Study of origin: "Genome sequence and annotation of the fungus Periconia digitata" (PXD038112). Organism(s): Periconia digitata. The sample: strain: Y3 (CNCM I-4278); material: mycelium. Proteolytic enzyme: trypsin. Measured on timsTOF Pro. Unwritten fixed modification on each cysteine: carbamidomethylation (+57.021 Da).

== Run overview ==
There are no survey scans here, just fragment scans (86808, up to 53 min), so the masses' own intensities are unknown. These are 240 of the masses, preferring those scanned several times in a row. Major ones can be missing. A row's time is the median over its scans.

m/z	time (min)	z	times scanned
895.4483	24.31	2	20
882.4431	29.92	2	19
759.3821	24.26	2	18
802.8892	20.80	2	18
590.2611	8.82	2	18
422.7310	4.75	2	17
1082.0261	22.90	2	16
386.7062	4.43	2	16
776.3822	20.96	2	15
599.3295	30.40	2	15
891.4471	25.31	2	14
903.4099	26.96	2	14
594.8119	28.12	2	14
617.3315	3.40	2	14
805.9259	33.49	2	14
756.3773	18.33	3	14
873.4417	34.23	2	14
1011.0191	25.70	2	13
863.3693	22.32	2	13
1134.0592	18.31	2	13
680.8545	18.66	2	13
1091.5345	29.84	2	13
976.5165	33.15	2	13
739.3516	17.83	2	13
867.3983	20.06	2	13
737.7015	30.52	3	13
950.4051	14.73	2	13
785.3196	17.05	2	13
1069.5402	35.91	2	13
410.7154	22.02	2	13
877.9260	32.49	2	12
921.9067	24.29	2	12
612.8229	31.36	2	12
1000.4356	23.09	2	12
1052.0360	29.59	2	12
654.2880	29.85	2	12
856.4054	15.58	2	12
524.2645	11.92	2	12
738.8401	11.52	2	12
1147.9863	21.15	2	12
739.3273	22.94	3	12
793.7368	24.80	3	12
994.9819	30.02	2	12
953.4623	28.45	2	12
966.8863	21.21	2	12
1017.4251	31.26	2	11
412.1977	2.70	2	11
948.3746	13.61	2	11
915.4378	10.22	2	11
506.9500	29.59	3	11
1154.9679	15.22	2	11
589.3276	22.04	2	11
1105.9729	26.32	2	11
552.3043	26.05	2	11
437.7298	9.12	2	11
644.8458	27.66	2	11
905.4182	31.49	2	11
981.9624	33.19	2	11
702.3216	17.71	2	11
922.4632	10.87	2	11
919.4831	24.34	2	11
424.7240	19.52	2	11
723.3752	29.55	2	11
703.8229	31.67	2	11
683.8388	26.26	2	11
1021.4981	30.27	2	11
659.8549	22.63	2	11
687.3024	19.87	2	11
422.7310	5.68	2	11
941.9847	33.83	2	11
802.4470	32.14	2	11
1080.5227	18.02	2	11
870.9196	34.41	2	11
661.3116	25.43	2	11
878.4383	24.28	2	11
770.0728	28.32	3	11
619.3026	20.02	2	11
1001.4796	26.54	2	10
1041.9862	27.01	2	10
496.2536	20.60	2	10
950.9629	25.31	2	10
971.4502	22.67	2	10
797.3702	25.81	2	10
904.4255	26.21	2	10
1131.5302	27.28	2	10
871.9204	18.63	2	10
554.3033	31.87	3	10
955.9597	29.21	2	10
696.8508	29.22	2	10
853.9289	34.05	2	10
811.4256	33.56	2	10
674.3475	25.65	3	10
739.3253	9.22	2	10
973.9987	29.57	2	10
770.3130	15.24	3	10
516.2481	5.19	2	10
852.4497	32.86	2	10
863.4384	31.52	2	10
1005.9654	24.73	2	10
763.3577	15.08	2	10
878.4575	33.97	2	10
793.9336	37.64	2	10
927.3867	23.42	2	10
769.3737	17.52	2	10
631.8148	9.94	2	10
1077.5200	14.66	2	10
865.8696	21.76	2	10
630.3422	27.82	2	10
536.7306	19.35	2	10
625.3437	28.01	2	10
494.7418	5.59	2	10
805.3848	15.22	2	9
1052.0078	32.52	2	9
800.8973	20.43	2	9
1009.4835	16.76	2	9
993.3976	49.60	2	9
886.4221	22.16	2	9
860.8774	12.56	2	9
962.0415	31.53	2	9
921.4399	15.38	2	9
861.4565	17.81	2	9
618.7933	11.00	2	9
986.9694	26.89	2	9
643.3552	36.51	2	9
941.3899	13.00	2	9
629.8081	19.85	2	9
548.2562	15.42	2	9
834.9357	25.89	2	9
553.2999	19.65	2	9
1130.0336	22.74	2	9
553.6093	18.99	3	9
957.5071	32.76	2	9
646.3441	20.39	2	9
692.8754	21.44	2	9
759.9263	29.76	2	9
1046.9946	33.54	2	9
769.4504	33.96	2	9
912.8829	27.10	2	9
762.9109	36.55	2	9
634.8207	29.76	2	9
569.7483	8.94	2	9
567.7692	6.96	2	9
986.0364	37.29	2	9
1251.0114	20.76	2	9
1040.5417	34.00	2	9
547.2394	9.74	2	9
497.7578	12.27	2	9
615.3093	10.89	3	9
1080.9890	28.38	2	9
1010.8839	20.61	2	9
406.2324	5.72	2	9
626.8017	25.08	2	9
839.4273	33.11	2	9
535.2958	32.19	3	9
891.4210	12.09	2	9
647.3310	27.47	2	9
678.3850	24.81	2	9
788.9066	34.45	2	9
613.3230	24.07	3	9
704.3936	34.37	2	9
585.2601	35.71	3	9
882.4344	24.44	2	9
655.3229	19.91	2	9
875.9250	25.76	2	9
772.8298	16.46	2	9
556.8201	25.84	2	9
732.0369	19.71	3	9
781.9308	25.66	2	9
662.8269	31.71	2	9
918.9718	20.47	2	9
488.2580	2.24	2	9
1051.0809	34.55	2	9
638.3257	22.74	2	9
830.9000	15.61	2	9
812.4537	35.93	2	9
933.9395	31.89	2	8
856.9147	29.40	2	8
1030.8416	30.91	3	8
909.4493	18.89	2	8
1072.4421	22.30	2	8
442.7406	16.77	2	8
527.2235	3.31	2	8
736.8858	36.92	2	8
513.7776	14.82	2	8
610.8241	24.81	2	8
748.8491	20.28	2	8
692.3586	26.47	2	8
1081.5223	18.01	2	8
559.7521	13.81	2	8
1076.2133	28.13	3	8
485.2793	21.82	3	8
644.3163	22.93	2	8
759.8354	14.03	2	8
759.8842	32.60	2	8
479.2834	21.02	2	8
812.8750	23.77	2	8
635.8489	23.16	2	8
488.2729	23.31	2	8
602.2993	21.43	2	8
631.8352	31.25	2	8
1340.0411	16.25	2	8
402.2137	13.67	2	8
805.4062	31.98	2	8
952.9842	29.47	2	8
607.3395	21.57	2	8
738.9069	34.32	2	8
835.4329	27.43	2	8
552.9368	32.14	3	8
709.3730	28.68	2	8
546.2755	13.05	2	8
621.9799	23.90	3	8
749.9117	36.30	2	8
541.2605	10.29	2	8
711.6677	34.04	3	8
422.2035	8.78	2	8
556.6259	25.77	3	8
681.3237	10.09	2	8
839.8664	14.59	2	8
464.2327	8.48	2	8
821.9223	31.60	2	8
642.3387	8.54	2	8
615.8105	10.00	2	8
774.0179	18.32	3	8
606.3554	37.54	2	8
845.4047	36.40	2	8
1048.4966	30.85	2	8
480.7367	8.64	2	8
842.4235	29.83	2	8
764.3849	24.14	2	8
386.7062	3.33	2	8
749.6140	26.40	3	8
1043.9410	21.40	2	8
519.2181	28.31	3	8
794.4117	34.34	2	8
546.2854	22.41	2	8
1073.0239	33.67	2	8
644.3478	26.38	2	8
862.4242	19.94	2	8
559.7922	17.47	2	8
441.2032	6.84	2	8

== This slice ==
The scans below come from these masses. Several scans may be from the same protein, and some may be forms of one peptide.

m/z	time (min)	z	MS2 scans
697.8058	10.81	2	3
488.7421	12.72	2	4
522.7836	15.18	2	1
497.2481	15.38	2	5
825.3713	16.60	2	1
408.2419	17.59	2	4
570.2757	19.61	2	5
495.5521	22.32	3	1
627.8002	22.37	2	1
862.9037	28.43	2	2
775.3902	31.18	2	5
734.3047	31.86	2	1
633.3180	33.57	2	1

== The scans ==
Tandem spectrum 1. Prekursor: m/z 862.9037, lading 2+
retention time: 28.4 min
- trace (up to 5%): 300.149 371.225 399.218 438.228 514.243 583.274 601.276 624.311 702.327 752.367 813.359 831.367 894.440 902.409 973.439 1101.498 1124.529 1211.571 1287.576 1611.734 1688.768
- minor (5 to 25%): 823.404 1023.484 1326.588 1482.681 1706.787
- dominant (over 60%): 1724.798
Ranking: {"LEGVDSTEAAQWYAGK": "99%"}
Peak assignments:
| m/z | ion |
|---|---|
| 438.23 | y4+ |
| 624.31 | y5+ |
| 752.37 | y6+ |
| 823.40 | y7+ |
| 894.44 | y8+ |
| 1023.48 | y9+ |
| 1124.53 | y10+ |
| 1211.57 | y11+ |
| 1326.59 | y12+ |
| 1482.68 | y14+ |
| 1611.73 | y15+ |
| 300.15 | b3+ |
| 399.22 | b4+ |
| 514.24 | b5+ |
| 601.28 | b6+ |
| 702.33 | b7+ |
| 831.37 | b8+ |
| 902.41 | b9+ |
| 973.44 | b10+ |
| 1101.50 | b11+ |
| 1287.58 | b12+ |
| 583.27 | b6-H2O+ |
| 813.36 | b8-H2O+ |
| 371.23 | a4+ |
| 1724.80 | precursor+ |

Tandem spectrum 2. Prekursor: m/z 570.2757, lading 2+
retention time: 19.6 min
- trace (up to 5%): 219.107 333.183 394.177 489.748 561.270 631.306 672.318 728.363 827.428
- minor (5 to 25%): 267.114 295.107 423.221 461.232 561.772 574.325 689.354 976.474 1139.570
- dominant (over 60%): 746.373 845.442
Ranking: {"YMVGDLQSAR": "99%"}
Peak assignments:
| m/z | ion |
|---|---|
| 333.18 | y3+ |
| 574.33 | y5+ |
| 689.35 | y6+ |
| 746.37 | y7+ |
| 845.44 | y8+ |
| 423.22 | y8++ |
| 976.47 | y9+ |
| 295.11 | b2+ |
| 394.18 | b3+ |
| 672.32 | y6-NH3+ |
| 728.36 | y7-H2O+ |
| 827.43 | y8-H2O+ |
| 267.11 | a2+ |
| 561.27 | precursor-H2O++ |
| 561.77 | precursor-NH3++ |

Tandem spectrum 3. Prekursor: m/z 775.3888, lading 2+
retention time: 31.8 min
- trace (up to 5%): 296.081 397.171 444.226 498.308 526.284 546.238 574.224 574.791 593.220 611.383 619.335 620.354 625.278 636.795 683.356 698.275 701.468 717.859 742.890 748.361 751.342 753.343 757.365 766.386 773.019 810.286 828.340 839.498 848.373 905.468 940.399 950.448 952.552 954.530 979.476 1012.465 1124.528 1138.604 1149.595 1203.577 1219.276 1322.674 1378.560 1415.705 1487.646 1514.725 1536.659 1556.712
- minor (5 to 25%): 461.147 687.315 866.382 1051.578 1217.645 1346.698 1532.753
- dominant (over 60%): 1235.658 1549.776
Ranking: {"[+42.0106]-GSQPSPDDLITHLK": "99%"}
Peak assignments:
| m/z | ion |
|---|---|
| 498.31 | y4+ |
| 611.38 | y5+ |
| 839.50 | y7+ |
| 954.53 | y8+ |
| 1051.58 | y9+ |
| 526.28 | y9++ |
| 1138.60 | y10+ |
| 1235.66 | y11+ |
| 1217.65 | y11-H2O+ |
| 1346.70 | y12-NH3+ |
| 636.80 | b12-H2O++ |
| 766.39 | precursor-H2O++ |
| 1549.78 | precursor+ |
| 397.17 | internal PSPD |
| 625.28 | internal PSPDDL |

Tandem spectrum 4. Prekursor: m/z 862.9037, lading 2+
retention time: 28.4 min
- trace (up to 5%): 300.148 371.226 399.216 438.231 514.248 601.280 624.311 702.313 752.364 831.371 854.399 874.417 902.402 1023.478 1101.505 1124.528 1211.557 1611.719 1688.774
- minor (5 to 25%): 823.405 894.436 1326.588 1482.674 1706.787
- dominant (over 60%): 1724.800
Same precursor as scan 1 and at about the same time. Recurring here: that scan's y7+, y8+, y9+, y10+, y11+, y12+, y14+ and y15+.
Ranking: {"LEGVDSTEAAQWYAGK": "99%"}
Peak assignments:
| m/z | ion |
|---|---|
| 438.23 | y4+ |
| 624.31 | y5+ |
| 752.36 | y6+ |
| 823.41 | y7+ |
| 894.44 | y8+ |
| 1023.48 | y9+ |
| 1124.53 | y10+ |
| 1211.56 | y11+ |
| 1326.59 | y12+ |
| 1482.67 | y14+ |
| 1611.72 | y15+ |
| 300.15 | b3+ |
| 399.22 | b4+ |
| 514.25 | b5+ |
| 601.28 | b6+ |
| 702.31 | b7+ |
| 831.37 | b8+ |
| 902.40 | b9+ |
| 1101.51 | b11+ |
| 371.23 | a4+ |
| 854.40 | precursor-NH3++ |
| 1724.80 | precursor+ |

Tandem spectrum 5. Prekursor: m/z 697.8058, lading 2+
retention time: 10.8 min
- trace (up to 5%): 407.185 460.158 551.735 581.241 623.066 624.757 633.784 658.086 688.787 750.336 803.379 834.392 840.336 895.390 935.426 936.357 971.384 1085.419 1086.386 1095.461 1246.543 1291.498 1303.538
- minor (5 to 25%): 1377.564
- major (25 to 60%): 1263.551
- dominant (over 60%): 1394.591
Ranking: {"MPACTHCINYK": "99%"}
Peak assignments:
| m/z | ion |
|---|---|
| 834.39 | y6+ |
| 935.43 | y7+ |
| 1095.46 | y8+ |
| 1263.55 | y10+ |
| 460.16 | b4+ |
| 971.38 | b8+ |
| 1085.42 | b9+ |
| 624.76 | b10++ |
| 407.19 | y3-NH3+ |
| 1246.54 | y10-NH3+ |
| 688.79 | precursor-H2O++ |
| 1394.59 | precursor+ |

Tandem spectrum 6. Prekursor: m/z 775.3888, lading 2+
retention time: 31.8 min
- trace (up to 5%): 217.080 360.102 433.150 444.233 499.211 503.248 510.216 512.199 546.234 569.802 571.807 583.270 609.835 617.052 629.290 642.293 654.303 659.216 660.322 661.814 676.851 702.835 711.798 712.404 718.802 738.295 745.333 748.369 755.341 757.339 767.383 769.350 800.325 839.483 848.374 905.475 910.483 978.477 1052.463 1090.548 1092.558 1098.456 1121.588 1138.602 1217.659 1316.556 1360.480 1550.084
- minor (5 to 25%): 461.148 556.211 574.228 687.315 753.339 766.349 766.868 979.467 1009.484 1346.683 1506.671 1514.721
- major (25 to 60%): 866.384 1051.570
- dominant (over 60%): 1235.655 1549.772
Same precursor as scan 3 and at about the same time. Shared peaks include that scan's y9+, y10+ and y11+.
Ranking: {"[+42.0106]-GSQPSPDDLITHLK": "90%"}
Peak assignments:
| m/z | ion |
|---|---|
| 1051.57 | y9+ |
| 1138.60 | y10+ |
| 569.80 | y10++ |
| 1235.66 | y11+ |
| 499.21 | b5+ |
| 1346.68 | y12-NH3+ |
| 1549.77 | precursor+ |

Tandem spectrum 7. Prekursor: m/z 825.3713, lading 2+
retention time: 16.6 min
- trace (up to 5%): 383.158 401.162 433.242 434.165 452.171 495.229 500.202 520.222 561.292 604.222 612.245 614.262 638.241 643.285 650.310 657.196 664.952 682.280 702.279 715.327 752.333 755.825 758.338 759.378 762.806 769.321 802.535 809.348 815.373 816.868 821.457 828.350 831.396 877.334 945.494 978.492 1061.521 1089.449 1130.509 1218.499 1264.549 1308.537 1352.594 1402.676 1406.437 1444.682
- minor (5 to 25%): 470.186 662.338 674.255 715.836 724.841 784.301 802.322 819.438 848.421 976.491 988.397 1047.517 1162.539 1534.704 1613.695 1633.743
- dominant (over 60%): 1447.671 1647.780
Ranking: {"DSPSTDAQWTGANATK": "99%"}
Peak assignments:
| m/z | ion |
|---|---|
| 433.24 | y4+ |
| 561.29 | y6+ |
| 662.34 | y7+ |
| 848.42 | y8+ |
| 976.49 | y9+ |
| 1047.52 | y10+ |
| 1162.54 | y11+ |
| 1447.67 | y14+ |
| 1534.70 | y15+ |
| 674.26 | b7+ |
| 802.32 | b8+ |
| 988.40 | b9+ |
| 1089.45 | b10+ |
| 831.40 | y8-NH3+ |
| 715.33 | y14-H2O++ |
| 715.84 | y14-NH3++ |
| 470.19 | b5-H2O+ |
| 784.30 | b8-H2O+ |
| 816.87 | precursor-NH3++ |
| 401.16 | internal PSTD |

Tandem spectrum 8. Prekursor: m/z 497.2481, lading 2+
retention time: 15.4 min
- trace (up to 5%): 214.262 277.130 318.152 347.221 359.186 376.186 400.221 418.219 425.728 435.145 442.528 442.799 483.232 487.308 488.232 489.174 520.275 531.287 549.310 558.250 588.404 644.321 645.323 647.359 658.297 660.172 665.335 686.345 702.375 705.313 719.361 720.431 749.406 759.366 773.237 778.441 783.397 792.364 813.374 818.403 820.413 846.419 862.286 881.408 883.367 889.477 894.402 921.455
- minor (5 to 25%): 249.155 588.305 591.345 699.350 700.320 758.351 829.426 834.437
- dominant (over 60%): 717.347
Ranking: {"YIEGLENR": "85%"}
Peak assignments:
| m/z | ion |
|---|---|
| 531.29 | y4+ |
| 588.31 | y5+ |
| 717.35 | y6+ |
| 359.19 | y6++ |
| 699.35 | y6-H2O+ |
| 700.32 | y6-NH3+ |
| 249.16 | a2+ |

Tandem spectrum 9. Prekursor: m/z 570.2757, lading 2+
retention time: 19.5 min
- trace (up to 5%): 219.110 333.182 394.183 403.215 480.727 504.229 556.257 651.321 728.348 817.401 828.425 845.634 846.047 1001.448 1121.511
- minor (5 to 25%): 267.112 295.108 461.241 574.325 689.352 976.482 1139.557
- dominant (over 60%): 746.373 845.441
Same precursor as scan 2 and at about the same time. The peaks in common include scan 2's b2+, y3+, y5+, y6+, y7+, y8+ and y9+.
Ranking: {"YMVGDLQSAR": "99%"}
Peak assignments:
| m/z | ion |
|---|---|
| 333.18 | y3+ |
| 461.24 | y4+ |
| 574.33 | y5+ |
| 689.35 | y6+ |
| 746.37 | y7+ |
| 845.44 | y8+ |
| 976.48 | y9+ |
| 295.11 | b2+ |
| 828.43 | y8-NH3+ |
| 267.11 | a2+ |

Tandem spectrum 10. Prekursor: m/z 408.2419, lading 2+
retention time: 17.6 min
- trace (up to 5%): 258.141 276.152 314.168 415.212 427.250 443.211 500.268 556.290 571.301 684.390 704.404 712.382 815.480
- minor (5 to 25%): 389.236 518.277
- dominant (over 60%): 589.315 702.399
Ranking: {"ILAELEK": "50%", "LIAELEK": "30%", "LLAELEK": "15%"}
Peak assignments for the first candidate:
| m/z | ion |
|---|---|
| 276.15 | y2+ |
| 389.24 | y3+ |
| 518.28 | y4+ |
| 589.32 | y5+ |
| 702.40 | y6+ |
| 427.25 | b4+ |
| 258.14 | y2-H2O+ |
| 500.27 | y4-H2O+ |
| 571.30 | y5-H2O+ |
| 684.39 | y6-H2O+ |
| 815.48 | precursor+ |
| 314.17 | internal LAE |
| 443.21 | internal AELE |

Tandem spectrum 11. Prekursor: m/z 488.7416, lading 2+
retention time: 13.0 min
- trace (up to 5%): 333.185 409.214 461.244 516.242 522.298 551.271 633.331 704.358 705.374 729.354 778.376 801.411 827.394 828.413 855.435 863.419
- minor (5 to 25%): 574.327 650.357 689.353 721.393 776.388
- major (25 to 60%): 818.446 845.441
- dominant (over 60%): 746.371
Compared with scan 2, the neutral mass is about 163.07 Da lighter. The peaks in common include scan 2's y3+, y5+, y6+, y7+ and y8+.
Ranking: {"MVGDLQSAR": "99%"}
Peak assignments:
| m/z | ion |
|---|---|
| 333.19 | y3+ |
| 461.24 | y4+ |
| 574.33 | y5+ |
| 689.35 | y6+ |
| 746.37 | y7+ |
| 845.44 | y8+ |
| 516.24 | b5+ |
| 729.35 | y7-NH3+ |
| 828.41 | y8-NH3+ |

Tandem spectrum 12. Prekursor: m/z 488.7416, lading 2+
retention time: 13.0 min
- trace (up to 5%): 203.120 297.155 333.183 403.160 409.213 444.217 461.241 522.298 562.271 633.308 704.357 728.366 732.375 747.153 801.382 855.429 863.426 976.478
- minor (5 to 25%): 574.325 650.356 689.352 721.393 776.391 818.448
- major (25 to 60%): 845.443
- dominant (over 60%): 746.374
The same precursor as scan 11 and at about the same time. Shared peaks include that scan's y3+, y4+, y5+, y6+, y7+ and y8+.
Ranking: {"MVGDLQSAR": "99%"}
Peak assignments:
| m/z | ion |
|---|---|
| 333.18 | y3+ |
| 461.24 | y4+ |
| 574.33 | y5+ |
| 689.35 | y6+ |
| 746.37 | y7+ |
| 845.44 | y8+ |
| 403.16 | b4+ |
| 444.22 | y4-NH3+ |
| 728.37 | y7-H2O+ |
| 203.12 | a2+ |
| 976.48 | precursor+ |

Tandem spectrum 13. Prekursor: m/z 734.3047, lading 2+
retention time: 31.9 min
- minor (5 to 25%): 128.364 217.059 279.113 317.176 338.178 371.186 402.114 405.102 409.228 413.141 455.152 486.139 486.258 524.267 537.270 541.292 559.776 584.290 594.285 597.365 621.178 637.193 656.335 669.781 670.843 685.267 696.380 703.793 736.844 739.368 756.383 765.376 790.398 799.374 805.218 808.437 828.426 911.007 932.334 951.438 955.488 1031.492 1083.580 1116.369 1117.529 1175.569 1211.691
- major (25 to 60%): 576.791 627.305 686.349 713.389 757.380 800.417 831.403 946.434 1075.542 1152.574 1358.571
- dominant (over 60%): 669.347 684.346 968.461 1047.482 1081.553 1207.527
Ranking: {"EMCTDFFQAYR": "99%"}
Peak assignments:
| m/z | ion |
|---|---|
| 338.18 | y2+ |
| 537.27 | y4+ |
| 684.35 | y5+ |
| 831.40 | y6+ |
| 946.43 | y7+ |
| 1047.48 | y8+ |
| 1207.53 | y9+ |
| 669.78 | y10++ |
| 637.19 | b5+ |

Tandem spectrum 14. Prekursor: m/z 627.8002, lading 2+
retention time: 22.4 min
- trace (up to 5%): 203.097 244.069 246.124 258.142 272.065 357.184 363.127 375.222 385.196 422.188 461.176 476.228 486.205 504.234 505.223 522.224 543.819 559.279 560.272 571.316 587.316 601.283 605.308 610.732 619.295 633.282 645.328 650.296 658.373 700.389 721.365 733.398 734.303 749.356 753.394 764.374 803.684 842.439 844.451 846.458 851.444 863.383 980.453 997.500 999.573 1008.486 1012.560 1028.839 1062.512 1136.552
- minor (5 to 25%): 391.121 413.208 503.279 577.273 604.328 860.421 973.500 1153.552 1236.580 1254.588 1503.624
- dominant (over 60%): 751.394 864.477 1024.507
Ranking: {"TECIFTQVEK": "99%"}
Peak assignments:
| m/z | ion |
|---|---|
| 375.22 | y3+ |
| 503.28 | y4+ |
| 604.33 | y5+ |
| 751.39 | y6+ |
| 864.48 | y7+ |
| 1024.51 | y8+ |
| 1153.55 | y9+ |
| 577.27 | y9++ |
| 258.14 | y2-H2O+ |
| 363.13 | a3+ |
| 1254.59 | precursor+ |

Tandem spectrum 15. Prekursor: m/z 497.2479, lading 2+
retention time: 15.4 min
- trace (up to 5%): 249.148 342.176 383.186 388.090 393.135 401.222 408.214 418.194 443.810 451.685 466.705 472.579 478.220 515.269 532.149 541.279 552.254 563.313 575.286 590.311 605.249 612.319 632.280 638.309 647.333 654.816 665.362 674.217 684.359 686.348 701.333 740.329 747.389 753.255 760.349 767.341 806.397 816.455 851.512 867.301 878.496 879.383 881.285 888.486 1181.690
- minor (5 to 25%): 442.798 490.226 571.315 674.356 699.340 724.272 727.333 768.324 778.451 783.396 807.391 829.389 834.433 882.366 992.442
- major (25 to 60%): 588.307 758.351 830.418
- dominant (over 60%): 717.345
Ranking: {"YIEGLENR": "80%"}
Peak assignments:
| m/z | ion |
|---|---|
| 588.31 | y5+ |
| 717.35 | y6+ |
| 699.34 | y6-H2O+ |

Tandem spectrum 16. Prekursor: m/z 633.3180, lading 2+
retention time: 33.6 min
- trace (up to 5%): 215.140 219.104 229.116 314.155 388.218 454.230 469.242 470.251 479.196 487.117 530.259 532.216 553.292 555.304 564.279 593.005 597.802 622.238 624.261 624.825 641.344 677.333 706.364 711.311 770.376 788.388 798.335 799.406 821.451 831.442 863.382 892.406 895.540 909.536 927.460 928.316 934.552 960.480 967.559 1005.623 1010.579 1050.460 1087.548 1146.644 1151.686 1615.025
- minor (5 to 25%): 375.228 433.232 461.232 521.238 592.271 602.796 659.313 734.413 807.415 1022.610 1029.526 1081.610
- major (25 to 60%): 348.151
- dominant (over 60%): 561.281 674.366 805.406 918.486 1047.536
Ranking: {"AFELMIGEVEK": "99%"}
Peak assignments:
| m/z | ion |
|---|---|
| 561.28 | y5+ |
| 674.37 | y6+ |
| 805.41 | y7+ |
| 918.49 | y8+ |
| 1047.54 | y9+ |
| 597.80 | y10++ |
| 348.15 | b3+ |
| 461.23 | b4+ |
| 592.27 | b5+ |
| 788.39 | y7-NH3+ |
| 1029.53 | y9-H2O+ |
| 564.28 | a5+ |
| 229.12 | internal EV |
| 521.24 | internal FELM |

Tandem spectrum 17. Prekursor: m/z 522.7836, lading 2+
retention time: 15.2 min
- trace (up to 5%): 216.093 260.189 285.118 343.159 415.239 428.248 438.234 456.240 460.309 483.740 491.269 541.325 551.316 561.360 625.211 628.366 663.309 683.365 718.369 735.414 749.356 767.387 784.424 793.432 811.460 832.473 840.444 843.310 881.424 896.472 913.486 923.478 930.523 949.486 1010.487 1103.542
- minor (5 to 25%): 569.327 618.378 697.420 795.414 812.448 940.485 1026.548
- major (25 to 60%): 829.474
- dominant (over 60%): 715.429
Ranking: {"NTNPGTSLLK": "99%"}
Peak assignments:
| m/z | ion |
|---|---|
| 460.31 | y4+ |
| 561.36 | y5+ |
| 618.38 | y6+ |
| 715.43 | y7+ |
| 829.47 | y8+ |
| 415.24 | y8++ |
| 930.52 | y9+ |
| 216.09 | b2+ |
| 697.42 | y7-H2O+ |
| 811.46 | y8-H2O+ |
| 812.45 | y8-NH3+ |
| 913.49 | y9-NH3+ |
| 881.42 | b9-NH3+ |
| 343.16 | internal PGTS |
| 456.24 | internal PGTSL |
| 569.33 | internal PGTSLL |

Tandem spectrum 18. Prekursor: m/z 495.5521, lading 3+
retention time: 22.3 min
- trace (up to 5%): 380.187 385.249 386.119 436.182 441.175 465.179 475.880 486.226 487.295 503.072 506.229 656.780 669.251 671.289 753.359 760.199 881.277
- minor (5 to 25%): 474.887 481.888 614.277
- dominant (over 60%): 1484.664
Ranking: not identified

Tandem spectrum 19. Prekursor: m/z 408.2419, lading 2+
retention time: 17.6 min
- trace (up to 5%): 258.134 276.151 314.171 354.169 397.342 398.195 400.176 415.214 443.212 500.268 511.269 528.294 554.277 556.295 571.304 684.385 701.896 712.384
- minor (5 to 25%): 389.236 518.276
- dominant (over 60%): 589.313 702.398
Ranking: {"ILAELEK": "50%", "LIAELEK": "30%", "LLAELEK": "15%"}
Peak assignments for the first candidate:
| m/z | ion |
|---|---|
| 276.15 | y2+ |
| 389.24 | y3+ |
| 518.28 | y4+ |
| 589.31 | y5+ |
| 702.40 | y6+ |
| 500.27 | y4-H2O+ |
| 571.30 | y5-H2O+ |
| 684.39 | y6-H2O+ |
| 443.21 | internal AELE |

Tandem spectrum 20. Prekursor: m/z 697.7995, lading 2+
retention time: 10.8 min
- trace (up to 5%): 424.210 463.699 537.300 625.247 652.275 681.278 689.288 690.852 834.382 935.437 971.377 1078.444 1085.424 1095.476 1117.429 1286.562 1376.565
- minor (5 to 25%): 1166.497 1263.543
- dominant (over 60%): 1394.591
Same precursor as scan 5 and at about the same time. Recurring here: that scan's b8+, b9+, y6+, y7+, y8+ and y10+.
Ranking: {"MPACTHCINYK": "99%"}
Peak assignments:
| m/z | ion |
|---|---|
| 424.21 | y3+ |
| 537.30 | y4+ |
| 834.38 | y6+ |
| 935.44 | y7+ |
| 1095.48 | y8+ |
| 1166.50 | y9+ |
| 1263.54 | y10+ |
| 971.38 | b8+ |
| 1085.42 | b9+ |
| 1078.44 | y8-NH3+ |
| 689.29 | precursor-NH3++ |
| 1394.59 | precursor+ |

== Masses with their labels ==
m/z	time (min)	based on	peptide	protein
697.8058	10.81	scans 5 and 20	MPACTHCINYK	Zn(2)-C6 fungal-type domain-containing protein (A0A9W4UBU2)
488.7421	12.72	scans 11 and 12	MVGDLQSAR	ATP synthase subunit beta (A0A9W4U8R2)
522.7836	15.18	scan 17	NTNPGTSLLK	60S ribosomal protein L35a (A0A9W4UCD9)
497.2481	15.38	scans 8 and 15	YIEGLENR	Zn(2)-C6 fungal-type domain-containing protein (A0A9W4UBU2)
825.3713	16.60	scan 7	DSPSTDAQWTGANATK	Cytochrome c oxidase-assembly factor COX23, mitochondrial (A0A9W4USQ8)
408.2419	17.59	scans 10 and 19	ILAELEK (I or L uncertain)	ATP synthase subunit beta (A0A9W4U8R2)
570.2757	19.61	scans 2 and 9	YMVGDLQSAR	ATP synthase subunit beta (A0A9W4U8R2)
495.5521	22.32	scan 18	unknown	-
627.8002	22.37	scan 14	TECIFTQVEK	Zn(2)-C6 fungal-type domain-containing protein (A0A9W4UBU2)
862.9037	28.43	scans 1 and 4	LEGVDSTEAAQWYAGK	60S ribosomal protein L35a (A0A9W4UCD9)
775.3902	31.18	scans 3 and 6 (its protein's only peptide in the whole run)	[+42.0106]-GSQPSPDDLITHLK	Nudix hydrolase domain-containing protein (A0A9W4U7M1) (rests on one peptide)
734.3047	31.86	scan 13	EMCTDFFQAYR	Cytochrome c oxidase-assembly factor COX23, mitochondrial (A0A9W4USQ8)
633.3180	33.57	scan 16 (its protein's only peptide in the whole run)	AFELMIGEVEK	Rheb (A0A9W4UEN3) (rests on one peptide)

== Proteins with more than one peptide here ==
- Scans 1, 4 and 17: 2 peptides of 60S ribosomal protein L35a (PDIGIT_LOCUS6383, A0A9W4UCD9). These scans cover residues 88-113 of its 173 residues.
- Scans 2, 9, 10, 11, 12 and 19: 3 peptides of ATP synthase subunit beta (PDIGIT_LOCUS4140, A0A9W4U8R2). These scans cover residues 494-503 and 509-515 of its 516 residues.
- Scans 5, 8, 14 and 20: 3 peptides of Zn(2)-C6 fungal-type domain-containing protein (PDIGIT_LOCUS6181, A0A9W4UBU2). These scans cover residues 78-98 and 108-115 of its 915 residues. Scan 15 may belong here too.
- Scans 7 and 13: 2 peptides of Cytochrome c oxidase-assembly factor COX23, mitochondrial (PDIGIT_LOCUS14841, A0A9W4USQ8). These scans cover residues 5-20 and 52-62 of its 83 residues.